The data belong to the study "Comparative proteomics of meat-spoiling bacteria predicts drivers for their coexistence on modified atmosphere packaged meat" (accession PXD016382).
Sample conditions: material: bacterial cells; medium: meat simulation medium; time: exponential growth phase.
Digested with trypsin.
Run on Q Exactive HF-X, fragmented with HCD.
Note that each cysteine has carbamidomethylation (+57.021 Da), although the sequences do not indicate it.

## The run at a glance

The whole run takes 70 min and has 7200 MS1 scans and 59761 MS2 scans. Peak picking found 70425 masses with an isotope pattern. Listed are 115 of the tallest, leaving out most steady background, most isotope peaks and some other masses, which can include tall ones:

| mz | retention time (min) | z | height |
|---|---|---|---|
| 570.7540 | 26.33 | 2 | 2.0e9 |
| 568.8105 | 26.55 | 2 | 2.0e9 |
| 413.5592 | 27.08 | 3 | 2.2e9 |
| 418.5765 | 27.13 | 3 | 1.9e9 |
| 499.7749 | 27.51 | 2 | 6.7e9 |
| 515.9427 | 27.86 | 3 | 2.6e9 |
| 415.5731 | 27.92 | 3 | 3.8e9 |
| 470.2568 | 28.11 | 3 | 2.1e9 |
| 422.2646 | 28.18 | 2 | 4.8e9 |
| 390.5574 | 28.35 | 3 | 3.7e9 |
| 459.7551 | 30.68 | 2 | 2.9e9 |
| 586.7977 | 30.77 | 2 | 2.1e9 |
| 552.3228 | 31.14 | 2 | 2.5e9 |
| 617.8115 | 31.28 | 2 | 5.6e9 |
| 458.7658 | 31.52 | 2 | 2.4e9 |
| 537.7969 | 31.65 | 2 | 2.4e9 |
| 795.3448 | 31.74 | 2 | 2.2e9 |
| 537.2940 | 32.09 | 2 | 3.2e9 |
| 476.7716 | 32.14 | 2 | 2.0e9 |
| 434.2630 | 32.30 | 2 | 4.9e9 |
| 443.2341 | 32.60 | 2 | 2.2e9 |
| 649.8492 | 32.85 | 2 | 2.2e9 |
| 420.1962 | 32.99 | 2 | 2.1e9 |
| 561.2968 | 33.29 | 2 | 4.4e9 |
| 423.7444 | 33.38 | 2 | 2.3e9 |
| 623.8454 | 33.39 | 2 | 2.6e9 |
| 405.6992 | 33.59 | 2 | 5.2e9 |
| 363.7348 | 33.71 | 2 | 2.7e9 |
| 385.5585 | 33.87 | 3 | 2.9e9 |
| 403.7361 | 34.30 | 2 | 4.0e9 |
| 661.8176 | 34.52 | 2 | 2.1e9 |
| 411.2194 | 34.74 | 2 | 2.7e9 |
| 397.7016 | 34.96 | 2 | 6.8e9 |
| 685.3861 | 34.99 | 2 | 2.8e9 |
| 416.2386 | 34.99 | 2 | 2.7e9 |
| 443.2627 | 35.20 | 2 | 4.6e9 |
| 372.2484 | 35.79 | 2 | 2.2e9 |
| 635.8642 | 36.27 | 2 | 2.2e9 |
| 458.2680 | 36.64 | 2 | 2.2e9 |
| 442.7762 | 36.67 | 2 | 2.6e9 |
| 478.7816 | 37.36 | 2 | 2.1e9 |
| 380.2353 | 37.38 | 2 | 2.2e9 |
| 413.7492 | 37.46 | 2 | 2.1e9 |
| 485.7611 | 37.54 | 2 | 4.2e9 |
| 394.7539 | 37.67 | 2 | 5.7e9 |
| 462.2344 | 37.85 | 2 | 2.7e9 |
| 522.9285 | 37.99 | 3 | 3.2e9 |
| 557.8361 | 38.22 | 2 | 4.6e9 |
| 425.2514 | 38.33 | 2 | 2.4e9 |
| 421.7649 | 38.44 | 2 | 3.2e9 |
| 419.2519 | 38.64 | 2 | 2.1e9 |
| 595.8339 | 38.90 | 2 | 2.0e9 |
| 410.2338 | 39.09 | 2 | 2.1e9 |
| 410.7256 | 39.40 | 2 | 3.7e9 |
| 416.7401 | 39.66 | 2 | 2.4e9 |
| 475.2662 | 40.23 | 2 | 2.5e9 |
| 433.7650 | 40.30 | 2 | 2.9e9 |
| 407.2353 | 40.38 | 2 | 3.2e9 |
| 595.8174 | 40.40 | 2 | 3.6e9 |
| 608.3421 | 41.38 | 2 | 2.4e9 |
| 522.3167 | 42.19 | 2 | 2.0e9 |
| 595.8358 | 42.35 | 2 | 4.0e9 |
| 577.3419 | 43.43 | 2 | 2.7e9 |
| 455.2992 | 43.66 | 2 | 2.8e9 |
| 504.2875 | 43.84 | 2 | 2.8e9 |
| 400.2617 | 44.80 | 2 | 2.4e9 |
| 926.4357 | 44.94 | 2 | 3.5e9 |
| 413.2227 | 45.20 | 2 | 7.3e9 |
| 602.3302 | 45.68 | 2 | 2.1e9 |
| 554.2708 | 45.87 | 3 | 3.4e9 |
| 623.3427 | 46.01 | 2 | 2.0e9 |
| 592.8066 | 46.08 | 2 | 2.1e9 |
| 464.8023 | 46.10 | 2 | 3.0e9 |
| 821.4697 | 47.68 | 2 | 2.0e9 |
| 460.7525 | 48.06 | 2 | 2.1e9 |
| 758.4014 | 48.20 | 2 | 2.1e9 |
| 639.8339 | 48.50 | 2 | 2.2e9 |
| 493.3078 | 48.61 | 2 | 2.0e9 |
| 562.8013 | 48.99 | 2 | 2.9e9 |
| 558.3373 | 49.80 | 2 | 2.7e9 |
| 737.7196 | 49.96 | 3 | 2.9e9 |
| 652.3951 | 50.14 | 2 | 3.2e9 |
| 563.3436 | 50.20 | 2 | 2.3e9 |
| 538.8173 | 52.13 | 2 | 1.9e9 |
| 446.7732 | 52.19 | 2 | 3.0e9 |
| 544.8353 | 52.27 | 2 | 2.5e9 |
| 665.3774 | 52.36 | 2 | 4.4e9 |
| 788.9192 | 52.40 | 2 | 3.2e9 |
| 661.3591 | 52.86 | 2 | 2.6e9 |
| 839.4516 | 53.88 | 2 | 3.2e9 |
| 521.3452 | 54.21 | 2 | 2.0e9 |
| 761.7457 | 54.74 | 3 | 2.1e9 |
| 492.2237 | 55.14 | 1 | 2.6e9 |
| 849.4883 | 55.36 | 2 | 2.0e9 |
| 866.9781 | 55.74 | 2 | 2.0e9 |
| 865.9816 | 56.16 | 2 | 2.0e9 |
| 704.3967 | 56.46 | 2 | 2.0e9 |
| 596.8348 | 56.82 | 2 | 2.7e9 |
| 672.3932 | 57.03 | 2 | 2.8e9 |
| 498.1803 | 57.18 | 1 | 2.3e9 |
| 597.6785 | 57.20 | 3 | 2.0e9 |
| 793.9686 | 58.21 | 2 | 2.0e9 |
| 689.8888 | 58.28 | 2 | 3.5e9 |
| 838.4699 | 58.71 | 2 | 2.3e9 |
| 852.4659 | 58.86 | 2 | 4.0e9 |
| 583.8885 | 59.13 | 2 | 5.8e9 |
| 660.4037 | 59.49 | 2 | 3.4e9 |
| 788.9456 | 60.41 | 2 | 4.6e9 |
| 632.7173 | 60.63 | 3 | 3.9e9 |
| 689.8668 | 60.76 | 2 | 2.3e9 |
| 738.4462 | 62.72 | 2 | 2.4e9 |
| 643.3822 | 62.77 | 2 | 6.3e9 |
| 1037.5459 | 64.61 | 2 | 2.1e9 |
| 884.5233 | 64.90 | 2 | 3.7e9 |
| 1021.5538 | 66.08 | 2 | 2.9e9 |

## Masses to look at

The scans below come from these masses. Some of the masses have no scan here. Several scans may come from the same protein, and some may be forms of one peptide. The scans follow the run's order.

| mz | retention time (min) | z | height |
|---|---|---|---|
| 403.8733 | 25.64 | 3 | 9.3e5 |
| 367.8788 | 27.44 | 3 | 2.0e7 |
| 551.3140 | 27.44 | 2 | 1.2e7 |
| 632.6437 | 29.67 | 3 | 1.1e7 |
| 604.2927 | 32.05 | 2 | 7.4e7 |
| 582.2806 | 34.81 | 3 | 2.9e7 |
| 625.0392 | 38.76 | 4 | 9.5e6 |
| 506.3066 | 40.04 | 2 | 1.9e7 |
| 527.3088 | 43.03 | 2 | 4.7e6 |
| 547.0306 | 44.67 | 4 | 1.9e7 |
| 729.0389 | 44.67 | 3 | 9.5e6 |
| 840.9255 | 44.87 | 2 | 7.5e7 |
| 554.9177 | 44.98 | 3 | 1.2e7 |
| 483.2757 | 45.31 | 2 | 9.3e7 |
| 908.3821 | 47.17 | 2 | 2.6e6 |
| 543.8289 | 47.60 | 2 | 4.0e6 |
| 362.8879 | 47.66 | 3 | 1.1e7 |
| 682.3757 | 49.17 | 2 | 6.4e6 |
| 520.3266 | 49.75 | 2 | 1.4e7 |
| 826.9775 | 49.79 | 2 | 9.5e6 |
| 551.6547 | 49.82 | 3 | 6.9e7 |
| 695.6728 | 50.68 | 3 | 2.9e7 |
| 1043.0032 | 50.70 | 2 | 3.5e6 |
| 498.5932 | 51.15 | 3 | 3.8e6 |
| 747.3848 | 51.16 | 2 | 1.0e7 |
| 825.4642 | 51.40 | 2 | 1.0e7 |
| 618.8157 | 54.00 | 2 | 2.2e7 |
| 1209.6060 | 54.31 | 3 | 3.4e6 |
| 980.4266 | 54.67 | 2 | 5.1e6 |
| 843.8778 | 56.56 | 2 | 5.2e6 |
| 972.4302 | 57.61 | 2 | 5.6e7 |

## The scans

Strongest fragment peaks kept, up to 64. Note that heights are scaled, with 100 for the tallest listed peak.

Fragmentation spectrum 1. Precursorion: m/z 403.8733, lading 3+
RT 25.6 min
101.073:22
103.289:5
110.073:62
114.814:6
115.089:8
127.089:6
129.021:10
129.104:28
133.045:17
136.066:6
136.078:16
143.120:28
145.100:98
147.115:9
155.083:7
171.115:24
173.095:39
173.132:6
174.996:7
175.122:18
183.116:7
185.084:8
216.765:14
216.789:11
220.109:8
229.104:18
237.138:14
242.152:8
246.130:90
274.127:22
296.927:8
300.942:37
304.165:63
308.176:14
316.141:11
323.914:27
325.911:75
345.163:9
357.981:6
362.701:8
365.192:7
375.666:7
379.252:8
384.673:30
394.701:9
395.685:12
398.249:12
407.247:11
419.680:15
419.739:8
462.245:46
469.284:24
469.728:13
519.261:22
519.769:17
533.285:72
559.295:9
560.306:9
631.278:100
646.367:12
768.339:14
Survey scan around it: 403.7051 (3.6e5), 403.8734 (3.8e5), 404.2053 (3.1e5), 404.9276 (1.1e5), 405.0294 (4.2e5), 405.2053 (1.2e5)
Ion assignments: 110.073: imm. H, 145.100: a2, 155.083: b2-H2O, 173.095: b2, 175.122: y1, 242.152: int. AVA, 304.165: y2, 308.176: int. AVH, 316.141: y5++, 375.666: y6-H2O++, 384.673: y6++, 407.247: int. VAVH, 469.728: y8++, 519.261: y9++, 631.278: y5, 768.339: y6
Rank 1: TAVAVHPDDER
Posterior probability: 0.99
Protein: Valine--tRNA ligase (valS, A0A291C1F8)

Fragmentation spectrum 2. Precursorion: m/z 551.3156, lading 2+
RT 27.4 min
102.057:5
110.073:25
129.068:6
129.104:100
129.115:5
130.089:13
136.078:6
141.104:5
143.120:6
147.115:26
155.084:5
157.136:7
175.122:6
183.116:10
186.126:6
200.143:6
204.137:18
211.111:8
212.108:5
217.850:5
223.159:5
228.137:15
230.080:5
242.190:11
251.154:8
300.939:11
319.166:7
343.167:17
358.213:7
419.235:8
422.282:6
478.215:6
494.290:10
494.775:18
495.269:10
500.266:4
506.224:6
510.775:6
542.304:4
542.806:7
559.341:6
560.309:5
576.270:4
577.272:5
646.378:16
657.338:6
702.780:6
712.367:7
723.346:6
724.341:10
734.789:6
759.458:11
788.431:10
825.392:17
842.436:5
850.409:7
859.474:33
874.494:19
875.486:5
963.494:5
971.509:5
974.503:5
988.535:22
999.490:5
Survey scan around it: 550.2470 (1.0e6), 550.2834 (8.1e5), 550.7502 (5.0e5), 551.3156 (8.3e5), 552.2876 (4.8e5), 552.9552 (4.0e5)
Ion assignments: 110.073: imm. H, 129.104: y1-H2O, 130.089: y1-NH3, 147.115: y1, 200.143: a2, 211.111: b2-NH3, 228.137: b2, 343.167: b3, 422.282: y3, 494.775: y8++, 500.266: int. SHFK, 542.304: precursor-H2O++, 542.806: precursor-NH3++, 559.341: y4, 646.378: y5, 759.458: y6, 874.494: y7, 971.509: y8-NH3, 988.535: y8
Rank 1: INDISHFKK
Posterior probability: 0.99
Protein: phosphoglycerate mutase (2,3-diphosphoglycerate-dependent) (CNY62_04110, A0A1D2LUP8)

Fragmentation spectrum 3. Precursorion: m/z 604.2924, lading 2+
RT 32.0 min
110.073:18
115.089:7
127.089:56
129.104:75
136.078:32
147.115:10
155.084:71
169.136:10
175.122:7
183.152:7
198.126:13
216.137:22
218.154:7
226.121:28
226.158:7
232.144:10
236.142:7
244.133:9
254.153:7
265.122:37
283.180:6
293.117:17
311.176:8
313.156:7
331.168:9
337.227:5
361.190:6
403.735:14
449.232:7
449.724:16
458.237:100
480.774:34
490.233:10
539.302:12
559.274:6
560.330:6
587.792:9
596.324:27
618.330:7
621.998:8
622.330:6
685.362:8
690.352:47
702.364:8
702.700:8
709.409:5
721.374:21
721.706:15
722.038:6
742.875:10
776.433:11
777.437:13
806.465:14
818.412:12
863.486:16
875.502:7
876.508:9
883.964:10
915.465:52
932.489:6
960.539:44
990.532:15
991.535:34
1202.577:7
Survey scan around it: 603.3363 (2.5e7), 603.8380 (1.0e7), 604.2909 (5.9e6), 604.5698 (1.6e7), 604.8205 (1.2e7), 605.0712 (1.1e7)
Ion assignments: 136.078: imm. Y, 175.122: y1, 232.144: y2, 265.122: a2, 293.117: b2, 313.156: int. PQS, 361.190: y3, 449.232: y8-H2O++, 449.724: y8-NH3++, 458.237: y8++, 490.233: y4, 690.352: y6, 818.412: y7, 915.465: y8
Rank 1: YEPQSIEEGR
Posterior probability: 0.99
Protein: Valine--tRNA ligase (valS, A0A291C1F8)

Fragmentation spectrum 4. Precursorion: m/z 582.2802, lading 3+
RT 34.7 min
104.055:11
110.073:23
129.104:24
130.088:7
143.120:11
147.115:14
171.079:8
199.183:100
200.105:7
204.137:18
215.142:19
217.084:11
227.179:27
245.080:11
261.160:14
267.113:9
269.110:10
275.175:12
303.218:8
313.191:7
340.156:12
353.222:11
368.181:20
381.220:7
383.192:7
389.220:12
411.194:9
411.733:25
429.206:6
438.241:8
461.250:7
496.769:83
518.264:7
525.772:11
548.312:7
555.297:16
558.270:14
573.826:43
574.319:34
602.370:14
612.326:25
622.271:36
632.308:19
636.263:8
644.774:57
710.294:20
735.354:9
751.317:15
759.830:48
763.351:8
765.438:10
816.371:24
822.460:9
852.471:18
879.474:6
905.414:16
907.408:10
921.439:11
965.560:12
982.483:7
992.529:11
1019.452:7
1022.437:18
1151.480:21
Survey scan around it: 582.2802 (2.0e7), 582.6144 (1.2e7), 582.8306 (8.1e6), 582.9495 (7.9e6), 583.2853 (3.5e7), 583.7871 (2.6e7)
Ion assignments: 104.055: imm. M, 110.073: imm. H, 129.104: y1-H2O, 130.088: y1-NH3, 147.115: y1, 199.183: a2, 204.137: y2, 217.084: int. ED-CO, 227.179: b2, 245.080: int. ED, 267.113: int. HE, 269.110: int. MH, 275.175: y3, 368.181: int. VMH, 389.220: y4, 518.264: y5, 632.308: y6, 636.263: y12-NH3++, 644.774: y12++, 710.294: y13++, 751.317: y14-NH3++, 759.830: y14++, 763.351: y7, 816.371: y15++, 907.408: y9, 982.483: b9, 1022.437: y10, 1151.480: y11
Rank 1: IIVMHEDGSMNENAGK
Posterior probability: 0.99
Protein: Valine--tRNA ligase (valS, A0A291C1F8)

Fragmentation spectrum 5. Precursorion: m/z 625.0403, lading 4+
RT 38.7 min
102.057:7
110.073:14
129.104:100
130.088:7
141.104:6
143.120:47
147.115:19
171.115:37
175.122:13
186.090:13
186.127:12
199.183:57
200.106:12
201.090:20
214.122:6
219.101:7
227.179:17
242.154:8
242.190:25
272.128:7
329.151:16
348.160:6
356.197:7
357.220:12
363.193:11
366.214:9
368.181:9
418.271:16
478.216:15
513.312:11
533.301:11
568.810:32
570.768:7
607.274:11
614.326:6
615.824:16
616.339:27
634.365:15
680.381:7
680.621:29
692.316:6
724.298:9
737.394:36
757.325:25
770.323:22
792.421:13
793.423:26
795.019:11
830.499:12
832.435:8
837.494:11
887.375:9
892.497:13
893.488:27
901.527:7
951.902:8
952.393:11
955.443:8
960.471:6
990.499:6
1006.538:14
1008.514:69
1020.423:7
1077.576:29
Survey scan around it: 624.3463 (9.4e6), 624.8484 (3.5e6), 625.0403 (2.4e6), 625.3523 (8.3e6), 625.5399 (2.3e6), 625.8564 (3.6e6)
Ion assignments: 102.057: imm. E, 110.073: imm. H, 175.122: y1, 199.183: a2, 227.179: b2, 368.181: int. VMH, 478.216: y4, 570.768: y10++, 680.621: y18+++, 692.316: y12++, 724.298: y19+++, 757.325: y20+++, 770.323: y6, 795.019: y21+++, 887.375: y16++, 951.902: y17++, 955.443: y8, 1020.423: y18++
Rank 1: IIVMHEDGSMNENAGKYEGMDR selected as M+1
Posterior probability: 0.99
Protein: Valine--tRNA ligase (valS, A0A291C1F8)

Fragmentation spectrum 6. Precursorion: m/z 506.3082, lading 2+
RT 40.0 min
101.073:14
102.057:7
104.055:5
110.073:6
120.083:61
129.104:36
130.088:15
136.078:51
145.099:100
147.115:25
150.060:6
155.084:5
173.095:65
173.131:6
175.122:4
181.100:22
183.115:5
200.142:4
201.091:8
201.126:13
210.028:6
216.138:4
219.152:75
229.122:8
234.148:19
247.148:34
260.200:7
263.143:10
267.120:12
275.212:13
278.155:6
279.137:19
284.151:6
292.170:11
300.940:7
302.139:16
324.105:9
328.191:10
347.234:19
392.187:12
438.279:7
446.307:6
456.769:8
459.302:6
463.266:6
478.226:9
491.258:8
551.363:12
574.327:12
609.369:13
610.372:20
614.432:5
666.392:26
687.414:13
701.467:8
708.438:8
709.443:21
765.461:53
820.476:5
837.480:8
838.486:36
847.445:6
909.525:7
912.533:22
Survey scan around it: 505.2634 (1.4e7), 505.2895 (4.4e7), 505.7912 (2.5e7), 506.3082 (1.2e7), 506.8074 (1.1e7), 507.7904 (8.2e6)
Ion assignments: 120.083: imm. F, 129.104: y1-H2O, 130.088: y1-NH3, 136.078: imm. Y, 147.115: y1, 219.152: a2, 247.148: b2, 275.212: y2, 328.191: int. VDL, 392.187: int. DLY, 438.279: y3, 456.769: y7++, 491.258: int. VDLY, 551.363: y4, 574.327: b5, 666.392: y5, 765.461: y6, 912.533: y7
Rank 1: VFVDLYKK
Posterior probability: 0.90
Protein: Valine--tRNA ligase (valS, A0A291C1F8)

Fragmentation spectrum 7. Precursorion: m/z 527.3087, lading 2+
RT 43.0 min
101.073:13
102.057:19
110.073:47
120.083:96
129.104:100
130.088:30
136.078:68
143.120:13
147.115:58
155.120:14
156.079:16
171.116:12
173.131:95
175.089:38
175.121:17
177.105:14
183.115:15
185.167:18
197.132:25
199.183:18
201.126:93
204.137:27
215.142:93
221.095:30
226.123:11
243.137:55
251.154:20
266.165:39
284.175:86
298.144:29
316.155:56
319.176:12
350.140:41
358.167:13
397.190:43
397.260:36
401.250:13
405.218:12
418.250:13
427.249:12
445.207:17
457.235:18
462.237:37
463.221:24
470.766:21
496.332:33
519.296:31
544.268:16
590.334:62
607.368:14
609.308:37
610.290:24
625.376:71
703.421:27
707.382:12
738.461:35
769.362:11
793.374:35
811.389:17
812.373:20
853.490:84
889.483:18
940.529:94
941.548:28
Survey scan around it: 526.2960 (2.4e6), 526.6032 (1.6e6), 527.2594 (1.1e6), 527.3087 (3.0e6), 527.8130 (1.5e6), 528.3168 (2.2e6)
Ion assignments: 102.057: imm. E, 110.073: imm. H, 129.104: y1-H2O, 130.088: y1-NH3, 147.115: y1, 173.131: a2, 183.115: b2-H2O, 201.126: b2, 266.165: y2-H2O, 284.175: y2, 298.144: b3-H2O, 316.155: b3, 358.167: int. DIE, 397.260: y3, 427.249: y7++, 457.235: int. DIEV, 470.766: y8++, 496.332: y4, 607.368: y5-H2O, 625.376: y5, 738.461: y6, 853.490: y7, 889.483: b8-H2O, 940.529: y8
Rank 1: LSDIEVIHK
Posterior probability: 0.99
Protein: Valine--tRNA ligase (valS, A0A291C1F8)

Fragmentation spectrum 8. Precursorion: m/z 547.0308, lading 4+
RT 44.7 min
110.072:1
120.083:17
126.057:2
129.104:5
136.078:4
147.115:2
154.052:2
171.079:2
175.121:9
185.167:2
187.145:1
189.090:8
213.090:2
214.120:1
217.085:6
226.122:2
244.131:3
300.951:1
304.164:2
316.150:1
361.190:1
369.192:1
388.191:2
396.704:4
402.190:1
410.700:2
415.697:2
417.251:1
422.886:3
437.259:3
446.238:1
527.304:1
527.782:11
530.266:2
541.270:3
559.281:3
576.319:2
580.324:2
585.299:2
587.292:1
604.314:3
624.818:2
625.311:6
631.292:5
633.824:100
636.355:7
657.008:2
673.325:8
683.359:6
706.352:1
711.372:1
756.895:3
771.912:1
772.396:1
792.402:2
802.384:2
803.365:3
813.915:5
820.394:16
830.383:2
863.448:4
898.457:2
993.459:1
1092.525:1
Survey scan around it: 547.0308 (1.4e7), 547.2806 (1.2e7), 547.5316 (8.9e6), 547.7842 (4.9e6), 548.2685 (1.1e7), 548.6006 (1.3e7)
Ion assignments: 120.083: imm. F, 136.078: imm. Y, 175.121: y1, 189.090: a2, 213.090: int. PD, 214.120: int. VN, 217.085: b2, 244.131: int. DK, 361.190: int. VNF, 369.192: int. PDR, 402.190: b7-NH3++, 410.700: b7++, 422.886: y10+++, 437.259: y3, 527.782: y8++, 541.270: b5-H2O, 559.281: b5, 585.299: y9++, 624.818: y10-H2O++, 625.311: y10-NH3++, 631.292: int. PDRFD, 633.824: y10++, 636.355: y5, 657.008: y16+++, 673.325: b6, 683.359: y11++, 756.895: y12++, 792.402: a7, 802.384: b7-H2O, 803.365: b7-NH3, 813.915: y13++, 820.394: b7, 863.448: y14++, 898.457: y7
Rank 1: SEDKVNFVPDRFDAQYVR
Posterior probability: 0.99
Protein: Valine--tRNA ligase (valS, A0A291C1F8)

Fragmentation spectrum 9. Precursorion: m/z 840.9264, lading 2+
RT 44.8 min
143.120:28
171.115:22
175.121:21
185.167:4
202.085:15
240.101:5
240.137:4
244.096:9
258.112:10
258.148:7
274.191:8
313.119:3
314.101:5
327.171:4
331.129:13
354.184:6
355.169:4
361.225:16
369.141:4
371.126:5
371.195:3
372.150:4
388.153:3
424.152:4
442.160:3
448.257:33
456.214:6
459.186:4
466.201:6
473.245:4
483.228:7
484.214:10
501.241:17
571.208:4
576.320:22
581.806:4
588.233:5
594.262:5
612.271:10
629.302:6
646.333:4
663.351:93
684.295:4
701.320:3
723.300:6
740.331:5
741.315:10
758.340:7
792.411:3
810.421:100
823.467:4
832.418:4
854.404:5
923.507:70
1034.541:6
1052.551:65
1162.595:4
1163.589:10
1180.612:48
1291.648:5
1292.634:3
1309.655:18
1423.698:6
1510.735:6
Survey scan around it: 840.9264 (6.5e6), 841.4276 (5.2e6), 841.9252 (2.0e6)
Ion assignments: 143.120: a2, 171.115: b2, 175.121: y1, 202.085: int. SN, 240.101: int. EQ-H2O, 240.137: b3-H2O, 244.096: int. NE, 258.112: int. EQ, 258.148: b3, 274.191: y2, 313.119: int. SNE-H2O, 331.129: int. SNE, 354.184: b4-H2O, 355.169: b4-NH3, 361.225: y3, 371.195: int. QEL, 448.257: y4, 459.186: int. SNEQ, 473.245: a5, 483.228: b5-H2O, 484.214: b5-NH3, 501.241: b5, 576.320: y5, 581.806: y10-H2O++, 612.271: b6-NH3, 629.302: b6, 663.351: y6, 740.331: b7-H2O, 741.315: b7-NH3, 758.340: b7, 792.411: y7-H2O, 810.421: y7, 832.418: precursor-NH3++, 854.404: b8-NH3, 923.507: y8, 1034.541: y9-H2O, 1052.551: y9, 1162.595: y10-H2O, 1163.589: y10-NH3, 1180.612: y10, 1291.648: y11-H2O, 1292.634: y11-NH3, 1309.655: y11, 1423.698: y12, 1510.735: y13
Rank 1: GLSNEQELFSQSSVR
Posterior probability: 0.99
Protein: phosphoglycerate mutase (2,3-diphosphoglycerate-dependent) (CNY62_04110, A0A1D2LUP8)

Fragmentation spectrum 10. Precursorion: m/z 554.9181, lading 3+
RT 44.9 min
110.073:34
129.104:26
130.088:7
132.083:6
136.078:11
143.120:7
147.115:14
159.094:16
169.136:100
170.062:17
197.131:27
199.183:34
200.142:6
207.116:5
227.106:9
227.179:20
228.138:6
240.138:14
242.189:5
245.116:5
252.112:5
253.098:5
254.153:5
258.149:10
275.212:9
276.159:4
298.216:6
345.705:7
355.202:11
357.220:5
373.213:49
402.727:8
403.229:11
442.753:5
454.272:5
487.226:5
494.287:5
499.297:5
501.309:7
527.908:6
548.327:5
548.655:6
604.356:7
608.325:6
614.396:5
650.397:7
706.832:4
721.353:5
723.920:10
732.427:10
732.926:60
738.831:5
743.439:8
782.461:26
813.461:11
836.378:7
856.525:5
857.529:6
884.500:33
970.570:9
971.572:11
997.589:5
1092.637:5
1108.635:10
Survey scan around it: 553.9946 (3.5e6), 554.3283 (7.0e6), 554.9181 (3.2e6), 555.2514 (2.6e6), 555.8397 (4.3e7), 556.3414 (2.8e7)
Ion assignments: 110.073: imm. H, 159.094: imm. W, 357.220: y3-H2O, 487.226: y7++, 721.353: y5, 738.831: y11++, 836.378: y6
Rank 1: WM(+15.99)ENIHDWCISR
Posterior probability: 0.90
Protein: Valine--tRNA ligase (valS, A0A291C1F8)

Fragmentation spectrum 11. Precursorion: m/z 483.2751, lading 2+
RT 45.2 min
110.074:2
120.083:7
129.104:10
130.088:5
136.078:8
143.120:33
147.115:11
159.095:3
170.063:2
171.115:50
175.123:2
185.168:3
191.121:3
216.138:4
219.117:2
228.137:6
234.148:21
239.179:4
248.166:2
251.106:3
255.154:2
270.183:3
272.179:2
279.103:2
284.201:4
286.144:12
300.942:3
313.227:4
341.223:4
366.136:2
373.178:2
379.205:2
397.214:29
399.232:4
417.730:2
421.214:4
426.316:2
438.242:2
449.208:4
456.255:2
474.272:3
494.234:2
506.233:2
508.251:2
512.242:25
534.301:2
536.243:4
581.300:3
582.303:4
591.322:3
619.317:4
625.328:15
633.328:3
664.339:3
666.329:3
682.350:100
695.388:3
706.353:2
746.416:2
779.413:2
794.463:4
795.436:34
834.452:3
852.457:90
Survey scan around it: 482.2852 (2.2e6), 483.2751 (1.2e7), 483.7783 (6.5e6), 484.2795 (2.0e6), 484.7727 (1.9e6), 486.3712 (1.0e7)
Ion assignments: 129.104: y1-H2O, 130.088: y1-NH3, 136.078: imm. Y, 143.120: a2, 147.115: y1, 171.115: b2, 216.138: y2-H2O, 228.137: int. GLG, 234.148: y2, 251.106: int. YS, 279.103: int. DY, 284.201: b3, 286.144: int. GLD, 313.227: a4, 341.223: b4, 366.136: int. DYS, 379.205: y3-H2O, 397.214: y3, 399.232: int. LGLD, 417.730: y8-H2O++, 449.208: int. GLDY, 474.272: precursor-H2O++, 494.234: y4-H2O, 512.242: y4, 625.328: y5, 664.339: y6-H2O, 682.350: y6, 795.436: y7, 834.452: y8-H2O, 852.457: y8
Rank 1: LGLGLDYSK
Posterior probability: 0.99
Protein: Valine--tRNA ligase (valS, A0A291C1F8)

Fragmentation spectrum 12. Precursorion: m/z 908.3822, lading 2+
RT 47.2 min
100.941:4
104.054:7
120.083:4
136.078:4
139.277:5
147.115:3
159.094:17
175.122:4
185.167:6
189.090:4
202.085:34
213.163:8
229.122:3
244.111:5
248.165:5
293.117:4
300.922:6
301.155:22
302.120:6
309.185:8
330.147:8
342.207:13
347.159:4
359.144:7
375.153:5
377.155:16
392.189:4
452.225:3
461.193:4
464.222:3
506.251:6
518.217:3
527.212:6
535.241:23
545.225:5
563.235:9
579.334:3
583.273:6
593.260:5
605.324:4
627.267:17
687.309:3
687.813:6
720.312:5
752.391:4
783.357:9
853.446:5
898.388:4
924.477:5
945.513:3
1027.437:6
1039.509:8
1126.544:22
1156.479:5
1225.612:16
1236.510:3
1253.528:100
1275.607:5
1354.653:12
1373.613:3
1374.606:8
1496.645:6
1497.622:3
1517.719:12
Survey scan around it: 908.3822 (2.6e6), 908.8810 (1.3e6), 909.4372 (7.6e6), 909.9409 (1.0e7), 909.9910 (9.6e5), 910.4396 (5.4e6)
Ion assignments: 104.054: imm. M, 136.078: imm. Y, 159.094: imm. W, 175.122: y1, 189.090: b2, 244.111: int. GW, 302.120: b3-H2O, 359.144: b4-H2O, 375.153: int. MGW, 377.155: b4, 452.225: y3, 535.241: a5, 545.225: b5-H2O, 563.235: b5, 583.273: y4, 627.267: y10++, 720.312: y11++, 783.357: y6, 898.388: y7, 1027.437: y8, 1156.479: y9, 1236.510: y10-NH3, 1253.528: y10, 1496.645: y12
Rank 1: STMGWPEEDAEMYNR
Posterior probability: 0.99
Protein: Valine--tRNA ligase (valS, A0A291C1F8)

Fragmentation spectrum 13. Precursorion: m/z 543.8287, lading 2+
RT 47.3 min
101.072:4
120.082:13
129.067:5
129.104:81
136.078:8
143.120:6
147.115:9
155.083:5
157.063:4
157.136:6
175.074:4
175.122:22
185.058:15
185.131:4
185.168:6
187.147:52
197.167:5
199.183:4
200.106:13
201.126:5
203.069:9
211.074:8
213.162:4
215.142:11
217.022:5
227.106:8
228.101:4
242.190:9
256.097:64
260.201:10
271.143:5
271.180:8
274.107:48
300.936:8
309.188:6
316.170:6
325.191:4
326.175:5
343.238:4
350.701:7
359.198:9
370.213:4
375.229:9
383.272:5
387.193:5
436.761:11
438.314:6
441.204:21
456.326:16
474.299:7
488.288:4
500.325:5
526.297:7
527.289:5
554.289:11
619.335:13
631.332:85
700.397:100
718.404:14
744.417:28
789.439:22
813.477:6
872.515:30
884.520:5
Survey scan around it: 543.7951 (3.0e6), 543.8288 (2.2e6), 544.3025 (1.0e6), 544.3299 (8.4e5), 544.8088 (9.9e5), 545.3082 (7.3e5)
Ion assignments: 175.122: y1, 187.147: a2, 215.142: b2, 316.170: y5++, 343.238: b3, 436.761: y7++, 438.314: b4-H2O, 456.326: b4, 631.332: y5, 744.417: y6, 872.515: y7
Rank 1: TIKLPLMDR
Posterior probability: 0.95
Protein: Valine--tRNA ligase (valS, A0A291C1F8)

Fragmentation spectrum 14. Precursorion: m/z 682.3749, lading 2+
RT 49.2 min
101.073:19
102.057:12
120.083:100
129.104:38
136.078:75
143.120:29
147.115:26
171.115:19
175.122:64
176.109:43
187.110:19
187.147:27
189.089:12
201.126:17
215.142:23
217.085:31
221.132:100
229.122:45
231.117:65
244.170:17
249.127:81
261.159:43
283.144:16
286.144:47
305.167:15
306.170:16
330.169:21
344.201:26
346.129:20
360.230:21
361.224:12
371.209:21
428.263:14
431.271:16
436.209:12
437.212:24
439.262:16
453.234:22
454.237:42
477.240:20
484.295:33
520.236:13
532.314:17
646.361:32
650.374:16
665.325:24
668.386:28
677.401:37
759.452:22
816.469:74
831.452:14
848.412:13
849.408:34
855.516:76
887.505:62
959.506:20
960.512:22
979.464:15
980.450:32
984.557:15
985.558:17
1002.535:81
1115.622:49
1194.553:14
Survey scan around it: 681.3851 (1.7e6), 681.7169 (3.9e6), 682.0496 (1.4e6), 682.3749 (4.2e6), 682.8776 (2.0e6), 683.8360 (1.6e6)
Ion assignments: 120.083: imm. F, 129.104: y1-H2O, 147.115: y1, 221.132: a2, 231.117: b2-H2O, 249.127: b2, 261.159: y2, 330.169: int. TLD, 344.201: b3-H2O, 360.230: y3, 431.271: y4, 477.240: b4, 532.314: y5, 646.361: y6, 759.452: y7, 816.469: y8, 887.505: y9, 1002.535: y10, 1115.622: y11
Rank 1: FTLDAGLNTAVNK
Posterior probability: 0.99
Protein: Valine--tRNA ligase (valS, A0A291C1F8)

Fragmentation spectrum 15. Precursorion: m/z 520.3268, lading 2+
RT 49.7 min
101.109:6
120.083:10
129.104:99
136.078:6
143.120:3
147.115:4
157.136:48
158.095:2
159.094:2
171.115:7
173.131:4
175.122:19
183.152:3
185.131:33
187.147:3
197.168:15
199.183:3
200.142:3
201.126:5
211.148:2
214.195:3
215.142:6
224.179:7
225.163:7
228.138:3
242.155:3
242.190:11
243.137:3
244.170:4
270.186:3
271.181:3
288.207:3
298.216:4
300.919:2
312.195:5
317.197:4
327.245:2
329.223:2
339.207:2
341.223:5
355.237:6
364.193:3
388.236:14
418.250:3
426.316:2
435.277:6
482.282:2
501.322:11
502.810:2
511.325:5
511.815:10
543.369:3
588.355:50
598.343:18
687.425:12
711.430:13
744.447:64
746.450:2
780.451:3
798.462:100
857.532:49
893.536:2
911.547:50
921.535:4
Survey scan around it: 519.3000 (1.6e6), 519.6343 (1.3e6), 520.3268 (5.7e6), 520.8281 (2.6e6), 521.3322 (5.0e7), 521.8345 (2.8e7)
Ion assignments: 101.109: a1, 120.083: imm. F, 136.078: imm. Y, 158.095: y1-NH3, 175.122: y1, 214.195: a2, 224.179: b2-H2O, 225.163: b2-NH3, 242.190: b2, 271.181: y2-NH3, 288.207: y2, 312.195: b3-NH3, 329.223: b3, 364.193: int. SLY, 418.250: y3-NH3, 435.277: y3, 511.325: precursor-H2O++, 511.815: precursor-NH3++, 598.343: y4, 711.430: y5, 780.451: y6-H2O, 798.462: y6, 893.536: y7-H2O, 911.547: y7
Rank 1: KLSLYFIR
Posterior probability: 0.99
Protein: phosphoglycerate mutase (2,3-diphosphoglycerate-dependent) (CNY62_04110, A0A1D2LUP8)

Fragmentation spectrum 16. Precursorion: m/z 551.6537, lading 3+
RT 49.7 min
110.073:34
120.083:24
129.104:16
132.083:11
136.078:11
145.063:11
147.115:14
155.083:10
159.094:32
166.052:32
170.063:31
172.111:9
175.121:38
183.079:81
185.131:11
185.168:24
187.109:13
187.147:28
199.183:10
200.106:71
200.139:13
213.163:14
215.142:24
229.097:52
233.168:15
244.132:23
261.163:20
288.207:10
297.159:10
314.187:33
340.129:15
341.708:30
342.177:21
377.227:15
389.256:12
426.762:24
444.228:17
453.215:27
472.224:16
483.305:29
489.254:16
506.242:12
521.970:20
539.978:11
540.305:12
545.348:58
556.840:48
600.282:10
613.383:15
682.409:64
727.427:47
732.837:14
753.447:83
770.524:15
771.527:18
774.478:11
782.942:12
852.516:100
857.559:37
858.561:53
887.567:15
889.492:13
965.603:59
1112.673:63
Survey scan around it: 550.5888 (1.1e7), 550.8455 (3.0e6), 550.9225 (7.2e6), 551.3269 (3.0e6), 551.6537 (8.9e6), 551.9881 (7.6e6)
Ion assignments: 110.073: imm. H, 120.083: imm. F, 172.111: a2, 175.121: y1, 183.079: b2-NH3, 185.168: int. IV-CO, 187.147: int. TI-CO, 200.106: b2, 213.163: int. IV, 215.142: int. TI, 229.097: int. GGN, 233.168: int. IF-CO, 261.163: int. IF, 288.207: y2, 341.708: y6++, 377.227: y7++, 389.256: y3, 426.762: y8++, 483.305: y9++, 545.348: y5, 556.840: y10++, 613.383: y11++, 682.409: y6, 727.427: y14++, 753.447: y7, 782.942: y15-NH3++, 852.516: y8, 965.603: y9, 1112.673: y10
Rank 1: AQGGNIFIVAHGVTIR
Posterior probability: 0.99
Protein: phosphoglycerate mutase (2,3-diphosphoglycerate-dependent) (CNY62_04110, A0A1D2LUP8)

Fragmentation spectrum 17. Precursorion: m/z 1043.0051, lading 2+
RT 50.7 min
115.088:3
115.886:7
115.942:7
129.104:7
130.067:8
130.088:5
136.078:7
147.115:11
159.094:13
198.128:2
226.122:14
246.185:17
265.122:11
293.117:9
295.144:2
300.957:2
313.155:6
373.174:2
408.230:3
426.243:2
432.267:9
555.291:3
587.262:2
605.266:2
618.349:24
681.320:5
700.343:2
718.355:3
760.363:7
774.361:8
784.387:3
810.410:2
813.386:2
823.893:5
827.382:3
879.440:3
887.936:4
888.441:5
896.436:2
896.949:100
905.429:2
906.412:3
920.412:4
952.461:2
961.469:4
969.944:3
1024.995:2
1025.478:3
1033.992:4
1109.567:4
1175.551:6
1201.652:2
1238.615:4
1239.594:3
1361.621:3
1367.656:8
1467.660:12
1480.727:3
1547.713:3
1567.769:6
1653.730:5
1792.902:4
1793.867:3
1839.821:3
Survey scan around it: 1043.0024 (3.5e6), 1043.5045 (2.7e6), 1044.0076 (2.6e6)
Compared with scan 3, this peptide measures about 877.43 Da heavier. Shared peaks include that scan's b2. Moved by the same mass: scan 3's y2 to 1109.567 (y8 here), y3 to 1238.615 (y9 here), y4 to 1367.656 (y10 here), y6 to 1567.769 (y12 here), y8 to 1792.902 (y14 here).
Ion assignments: 129.104: y1-H2O, 130.088: y1-NH3, 136.078: imm. Y, 147.115: y1, 159.094: imm. W, 198.128: int. PQ-CO, 226.122: int. PQ, 246.185: y2, 265.122: a2, 293.117: b2, 295.144: int. PQS-H2O, 313.155: int. PQS, 373.174: int. WW, 426.243: int. PQSI, 432.267: y3, 555.291: y8++, 587.262: b5-H2O, 605.266: b5, 618.349: y4, 700.343: b6-H2O, 718.355: b6, 784.387: y12++, 827.382: b13++, 887.936: y14-H2O++, 888.441: y14-NH3++, 896.436: y6, 896.949: y14++, 920.412: b14++, 952.461: y15-H2O++, 961.469: y15++, 969.944: b15++, 1033.992: precursor-H2O++, 1109.567: y8, 1238.615: y9, 1367.656: y10, 1467.660: b12, 1480.727: y11, 1567.769: y12, 1653.730: b13, 1792.902: y14, 1839.821: b14
Rank 1: YEPQSIEEGRYDWWVK
Posterior probability: 0.99
Protein: Valine--tRNA ligase (valS, A0A291C1F8)

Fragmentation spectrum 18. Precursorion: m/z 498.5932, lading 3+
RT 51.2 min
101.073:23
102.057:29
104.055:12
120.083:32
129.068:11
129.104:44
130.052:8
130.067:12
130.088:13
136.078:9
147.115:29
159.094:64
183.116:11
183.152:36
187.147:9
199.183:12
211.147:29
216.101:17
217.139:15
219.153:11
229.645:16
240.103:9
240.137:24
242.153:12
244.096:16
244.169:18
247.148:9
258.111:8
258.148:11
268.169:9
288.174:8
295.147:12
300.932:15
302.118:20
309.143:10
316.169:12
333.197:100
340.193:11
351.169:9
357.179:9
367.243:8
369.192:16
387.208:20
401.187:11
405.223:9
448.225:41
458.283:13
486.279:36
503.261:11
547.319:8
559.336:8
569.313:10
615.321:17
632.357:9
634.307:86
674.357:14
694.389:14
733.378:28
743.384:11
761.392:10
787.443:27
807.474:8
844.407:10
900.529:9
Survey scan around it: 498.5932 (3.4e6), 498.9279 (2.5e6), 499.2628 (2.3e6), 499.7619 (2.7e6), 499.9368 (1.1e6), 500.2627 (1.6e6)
Ion assignments: 101.073: imm. Q, 102.057: a1, 120.083: imm. F, 129.104: y1-H2O, 130.088: y1-NH3, 147.115: y1, 159.094: imm. W, 216.101: y3-NH3++, 219.153: int. FV-CO, 240.103: int. EQ-H2O, 240.137: b2-H2O, 247.148: int. FV, 258.111: int. EQ, 258.148: b2, 302.118: int. WD, 309.143: y4-NH3++, 316.169: y2-NH3, 333.197: y2, 357.179: int. VEQ, 387.208: b3-H2O, 401.187: int. VWD, 405.223: b3, 448.225: y3, 486.279: b4-H2O, 615.321: b5-H2O, 634.307: y4, 733.378: y5, 743.384: b6-H2O, 761.392: b6, 844.407: y6-NH3
Rank 1: EKFVEQVWDWK
Posterior probability: 0.99
Protein: Valine--tRNA ligase (valS, A0A291C1F8)

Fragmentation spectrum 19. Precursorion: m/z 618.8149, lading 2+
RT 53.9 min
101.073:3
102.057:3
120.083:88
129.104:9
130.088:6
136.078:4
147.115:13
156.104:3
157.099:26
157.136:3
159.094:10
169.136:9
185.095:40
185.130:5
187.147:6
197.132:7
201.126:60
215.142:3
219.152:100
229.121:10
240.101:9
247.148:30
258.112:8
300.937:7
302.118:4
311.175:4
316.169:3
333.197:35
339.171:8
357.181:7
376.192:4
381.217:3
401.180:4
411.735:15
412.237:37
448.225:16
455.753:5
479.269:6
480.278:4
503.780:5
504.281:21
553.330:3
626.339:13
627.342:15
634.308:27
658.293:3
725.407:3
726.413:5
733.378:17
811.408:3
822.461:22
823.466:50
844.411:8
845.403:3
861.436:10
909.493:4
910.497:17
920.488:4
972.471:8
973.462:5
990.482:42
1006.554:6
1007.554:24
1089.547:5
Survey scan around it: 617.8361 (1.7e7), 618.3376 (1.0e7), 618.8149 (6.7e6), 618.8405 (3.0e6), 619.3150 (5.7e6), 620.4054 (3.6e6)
Against scan 18, the neutral mass is about 257.14 Da lighter. Shared peaks include scan 18's y1, y2, y3, y4 and y5.
Ion assignments: 101.073: imm. Q, 102.057: imm. E, 120.083: imm. F, 129.104: y1-H2O, 130.088: y1-NH3, 147.115: y1, 159.094: imm. W, 219.152: a2, 240.101: int. EQ-H2O, 247.148: b2, 258.112: int. EQ, 302.118: int. WD, 316.169: y2-NH3, 333.197: y2, 339.171: int. VEQ-H2O, 357.181: int. VEQ, 376.192: b3, 448.225: y3, 634.308: y4, 733.378: y5, 844.411: y6-NH3, 861.436: y6, 972.471: y7-H2O, 973.462: y7-NH3, 990.482: y7, 1089.547: y8
Rank 1: FVEQVWDWK
Posterior probability: 0.99
Protein: Valine--tRNA ligase (valS, A0A291C1F8)
Further peaks fit a co-eluting peptide: DIPSPVFGFQK, 2+, precursor 617.83. Ions: 229.121: b2, 479.269: y4, 626.339: y5, 725.407: y6, 822.461: y7, 909.493: y8, 1006.554: y9

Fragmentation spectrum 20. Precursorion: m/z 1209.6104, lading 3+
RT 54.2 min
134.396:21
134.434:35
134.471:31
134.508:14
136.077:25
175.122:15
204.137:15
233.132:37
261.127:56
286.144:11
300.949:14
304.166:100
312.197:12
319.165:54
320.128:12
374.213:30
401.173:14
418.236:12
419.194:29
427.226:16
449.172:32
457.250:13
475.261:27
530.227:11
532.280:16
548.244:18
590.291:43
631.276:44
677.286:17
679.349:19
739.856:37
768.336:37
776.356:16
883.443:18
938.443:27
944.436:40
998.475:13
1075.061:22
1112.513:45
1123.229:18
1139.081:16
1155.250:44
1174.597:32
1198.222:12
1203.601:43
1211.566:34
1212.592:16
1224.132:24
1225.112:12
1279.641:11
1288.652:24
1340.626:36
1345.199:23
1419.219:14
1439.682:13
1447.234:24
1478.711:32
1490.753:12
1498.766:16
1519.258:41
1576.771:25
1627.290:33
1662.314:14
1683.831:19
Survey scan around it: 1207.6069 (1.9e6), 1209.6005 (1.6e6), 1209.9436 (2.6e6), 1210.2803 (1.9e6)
Against scan 1, the neutral mass is about 2417.21 Da heavier. Shared peaks include scan 1's y1, y2, y5 and y6.
Ion assignments: 136.077: imm. Y, 175.122: y1, 233.132: a2, 261.127: b2, 304.166: y2, 312.197: int. PLT, 374.213: b3, 419.194: y3, 427.226: int. PLTD, 457.250: b4-H2O, 475.261: b4, 590.291: b5, 631.276: y5, 739.856: y14++, 768.336: y6, 938.443: b9, 1075.061: b20++, 1139.081: y21++, 1155.250: y33+++, 1174.597: y22++, 1203.601: precursor-H2O+++, 1224.132: y23++, 1279.641: b12, 1288.652: y24++, 1345.199: y25++, 1447.234: y27++, 1478.711: y14, 1490.753: y28++, 1498.766: b29++, 1519.258: y29++, 1576.771: y30++, 1627.290: y31++, 1662.314: b32++, 1683.831: y32++
Rank 1: YPLTDGSGFLEVATTRPETIPGDTAVAVHPDDER
Posterior probability: 0.99
Protein: Valine--tRNA ligase (valS, A0A291C1F8)

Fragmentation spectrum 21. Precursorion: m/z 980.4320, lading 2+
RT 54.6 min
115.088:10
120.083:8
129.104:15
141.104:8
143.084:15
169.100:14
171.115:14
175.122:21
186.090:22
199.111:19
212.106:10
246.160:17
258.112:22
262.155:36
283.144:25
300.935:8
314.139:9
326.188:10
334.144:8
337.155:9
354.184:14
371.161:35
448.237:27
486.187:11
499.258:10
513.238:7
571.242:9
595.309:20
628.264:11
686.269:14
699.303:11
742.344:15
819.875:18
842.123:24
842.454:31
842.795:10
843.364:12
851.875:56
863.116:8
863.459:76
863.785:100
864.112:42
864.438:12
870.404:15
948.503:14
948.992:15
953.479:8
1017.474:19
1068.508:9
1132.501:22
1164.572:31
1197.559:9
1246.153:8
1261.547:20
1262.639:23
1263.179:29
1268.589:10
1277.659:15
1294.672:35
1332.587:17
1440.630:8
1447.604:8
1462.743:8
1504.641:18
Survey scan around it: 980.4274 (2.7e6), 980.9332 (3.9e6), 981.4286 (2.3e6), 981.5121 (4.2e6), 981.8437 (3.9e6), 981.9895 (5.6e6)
Ion assignments: 115.088: a2, 120.083: imm. F, 143.084: b2, 175.122: y1, 258.112: b3, 262.155: y2, 314.139: int. DPT, 337.155: b4-H2O, 371.161: int. DPTG, 448.237: y3, 513.238: b6, 571.242: int. PTGDAE, 595.309: y4, 628.264: b7, 699.303: b8, 742.344: y5, 819.875: y14-CH4SO++, 843.364: y14-NH3++, 851.875: y14++, 870.404: y6, 953.479: y7-CH4SO, 1017.474: y7, 1068.508: y8-CH4SO, 1132.501: y8, 1261.547: y9, 1268.589: y10-CH4SO, 1332.587: y10, 1440.630: y12-CH4SO, 1447.604: y11, 1504.641: y12
Rank 1: AADPTGDAEDFQM(+15.99)FWSR
Posterior probability: 0.99
Protein: phosphoglycerate mutase (2,3-diphosphoglycerate-dependent) (CNY62_04110, A0A1D2LUP8)

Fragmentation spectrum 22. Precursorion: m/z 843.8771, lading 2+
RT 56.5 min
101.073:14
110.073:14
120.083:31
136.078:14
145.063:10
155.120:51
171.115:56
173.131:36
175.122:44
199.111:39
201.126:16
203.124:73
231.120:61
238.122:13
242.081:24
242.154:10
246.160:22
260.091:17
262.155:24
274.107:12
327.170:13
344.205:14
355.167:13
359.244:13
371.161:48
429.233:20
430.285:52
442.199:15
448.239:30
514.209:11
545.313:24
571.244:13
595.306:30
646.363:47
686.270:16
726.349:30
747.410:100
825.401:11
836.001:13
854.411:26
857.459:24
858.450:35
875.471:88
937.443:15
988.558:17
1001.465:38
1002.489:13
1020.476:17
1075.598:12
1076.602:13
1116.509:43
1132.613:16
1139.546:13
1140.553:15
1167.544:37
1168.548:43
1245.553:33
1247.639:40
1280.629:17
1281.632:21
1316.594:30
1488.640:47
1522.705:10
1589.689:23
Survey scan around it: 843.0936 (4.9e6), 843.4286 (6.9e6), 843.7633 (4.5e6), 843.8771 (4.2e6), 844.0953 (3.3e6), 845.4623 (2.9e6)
Relative to scan 21, the neutral mass is about 273.11 Da lighter. Recurring here: scan 21's y1, y2, y3 and y4.
Ion assignments: 101.073: imm. Q, 120.083: imm. F, 171.115: a2, 175.122: y1, 199.111: b2, 238.122: b3-H2O, 262.155: y2, 274.107: int. TGD, 371.161: b4, 442.199: b5, 448.239: y3, 571.244: b6, 595.306: y4, 686.270: b7, 726.349: y5, 854.411: y6, 1116.509: y8, 1245.553: y9, 1316.594: y10, 1488.640: y12, 1589.689: y13
Rank 1: PTGDAEDFQMFWSR
Posterior probability: 0.99
Protein: phosphoglycerate mutase (2,3-diphosphoglycerate-dependent) (CNY62_04110, A0A1D2LUP8)

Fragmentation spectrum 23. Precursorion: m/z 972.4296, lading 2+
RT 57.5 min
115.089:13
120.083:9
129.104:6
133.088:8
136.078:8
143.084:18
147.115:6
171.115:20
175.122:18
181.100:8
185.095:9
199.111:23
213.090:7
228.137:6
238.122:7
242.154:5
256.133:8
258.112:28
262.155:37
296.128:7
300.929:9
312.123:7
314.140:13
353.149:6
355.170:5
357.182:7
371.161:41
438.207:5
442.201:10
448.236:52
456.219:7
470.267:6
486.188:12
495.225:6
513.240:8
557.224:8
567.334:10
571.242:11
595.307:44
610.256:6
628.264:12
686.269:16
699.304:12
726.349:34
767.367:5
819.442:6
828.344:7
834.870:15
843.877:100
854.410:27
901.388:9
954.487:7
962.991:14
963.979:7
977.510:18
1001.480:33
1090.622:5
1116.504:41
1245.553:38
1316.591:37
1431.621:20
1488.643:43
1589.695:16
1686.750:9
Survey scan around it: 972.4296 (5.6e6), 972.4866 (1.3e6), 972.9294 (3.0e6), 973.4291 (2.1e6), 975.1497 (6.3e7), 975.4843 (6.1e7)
Against scan 21, this peptide measures about 16.00 Da lighter. Shared peaks include scan 21's b3, b6, b7, b8, y1, y2, y3 and y4. Shifted by that mass: that scan's y5 to 726.349, y6 to 854.410, y7 to 1001.480, y8 to 1116.504, y9 to 1245.553.
Ion assignments: 115.089: a2, 120.083: imm. F, 143.084: b2, 171.115: int. PT-CO, 175.122: y1, 181.100: int. PT-H2O, 185.095: int. DP-CO, 199.111: int. PT, 213.090: int. DP, 238.122: int. PTG-H2O, 256.133: int. PTG, 258.112: b3, 262.155: y2, 296.128: int. DPT-H2O, 314.140: int. DPT, 355.170: b4, 371.161: int. DPTG, 438.207: b5-H2O, 442.201: int. PTGDA, 448.236: y3, 456.219: b5, 495.225: b6-H2O, 513.240: b6, 571.242: int. PTGDAE, 595.307: y4, 610.256: b7-H2O, 628.264: b7, 699.304: b8, 726.349: y5, 828.344: b9, 834.870: y14-H2O++, 843.877: y14++, 854.410: y6, 901.388: y15++, 1001.480: y7, 1116.504: y8, 1245.553: y9, 1316.591: y10, 1431.621: y11, 1488.643: y12, 1589.695: y13, 1686.750: y14
Rank 1: AADPTGDAEDFQMFWSR
Posterior probability: 0.99
Protein: phosphoglycerate mutase (2,3-diphosphoglycerate-dependent) (CNY62_04110, A0A1D2LUP8)

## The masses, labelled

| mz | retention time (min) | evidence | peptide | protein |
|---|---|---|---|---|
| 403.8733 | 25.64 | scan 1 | TAVAVHPDDER | valS |
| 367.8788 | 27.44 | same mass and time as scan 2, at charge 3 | INDISHFKK | phosphoglycerate mutase (2,3-diphosphoglycerate-dependent) (A0A1D2LUP8) |
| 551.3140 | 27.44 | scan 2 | INDISHFKK | phosphoglycerate mutase (2,3-diphosphoglycerate-dependent) (A0A1D2LUP8) |
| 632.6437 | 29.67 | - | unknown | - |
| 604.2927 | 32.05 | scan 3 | YEPQSIEEGR | valS |
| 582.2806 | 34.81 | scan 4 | IIVMHEDGSMNENAGK | valS |
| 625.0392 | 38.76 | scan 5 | IIVMHEDGSMNENAGKYEGMDR selected as M+1 | valS |
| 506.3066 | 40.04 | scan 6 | VFVDLYKK | valS |
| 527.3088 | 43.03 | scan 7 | LSDIEVIHK | valS |
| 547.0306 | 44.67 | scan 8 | SEDKVNFVPDRFDAQYVR | valS |
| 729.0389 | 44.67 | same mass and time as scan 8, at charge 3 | SEDKVNFVPDRFDAQYVR | valS |
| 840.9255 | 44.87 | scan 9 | GLSNEQELFSQSSVR | phosphoglycerate mutase (2,3-diphosphoglycerate-dependent) (A0A1D2LUP8) |
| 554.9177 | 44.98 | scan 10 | WM(+15.99)ENIHDWCISR | valS |
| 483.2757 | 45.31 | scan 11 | LGLGLDYSK | valS |
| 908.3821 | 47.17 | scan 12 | STMGWPEEDAEMYNR | valS |
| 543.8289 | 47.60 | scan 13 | TIKLPLMDR | valS |
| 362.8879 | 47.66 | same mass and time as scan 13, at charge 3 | TIKLPLMDR | valS |
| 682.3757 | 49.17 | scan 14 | FTLDAGLNTAVNK | valS |
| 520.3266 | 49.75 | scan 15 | KLSLYFIR | phosphoglycerate mutase (2,3-diphosphoglycerate-dependent) (A0A1D2LUP8) |
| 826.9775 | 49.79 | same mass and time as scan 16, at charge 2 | AQGGNIFIVAHGVTIR | phosphoglycerate mutase (2,3-diphosphoglycerate-dependent) (A0A1D2LUP8) |
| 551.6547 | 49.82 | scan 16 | AQGGNIFIVAHGVTIR | phosphoglycerate mutase (2,3-diphosphoglycerate-dependent) (A0A1D2LUP8) |
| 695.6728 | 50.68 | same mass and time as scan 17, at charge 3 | YEPQSIEEGRYDWWVK | valS |
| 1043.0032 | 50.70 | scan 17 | YEPQSIEEGRYDWWVK | valS |
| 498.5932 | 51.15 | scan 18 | EKFVEQVWDWK | valS |
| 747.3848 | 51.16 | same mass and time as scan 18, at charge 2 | EKFVEQVWDWK | valS |
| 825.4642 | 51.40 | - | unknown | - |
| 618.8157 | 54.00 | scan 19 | FVEQVWDWK | valS |
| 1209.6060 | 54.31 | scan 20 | YPLTDGSGFLEVATTRPETIPGDTAVAVHPDDER | valS |
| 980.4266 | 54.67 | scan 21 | AADPTGDAEDFQM(+15.99)FWSR | phosphoglycerate mutase (2,3-diphosphoglycerate-dependent) (A0A1D2LUP8) |
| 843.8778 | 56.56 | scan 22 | PTGDAEDFQMFWSR | phosphoglycerate mutase (2,3-diphosphoglycerate-dependent) (A0A1D2LUP8) |
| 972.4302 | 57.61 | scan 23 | AADPTGDAEDFQMFWSR | phosphoglycerate mutase (2,3-diphosphoglycerate-dependent) (A0A1D2LUP8) |

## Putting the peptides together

- Scans 1, 3, 4, 5, 6, 7, 8, 10, 11, 12, 13, 14, 17, 18, 19 and 20: 16 peptides of Valine--tRNA ligase (valS, A0A291C1F8). These scans cover residues 12-27, 114-124, 138-146, 149-169, 189-197, 208-241, 249-257, 298-319, 381-410 and 459-473 of its 879 residues.
- Scans 2, 9, 15, 16, 21, 22 and 23: 6 peptides of phosphoglycerate mutase (2,3-diphosphoglycerate-dependent) (CNY62_04110, A0A1D2LUP8). These scans cover residues 4-11, 112-126, 134-150, 164-179 and 215-223 of its 223 residues.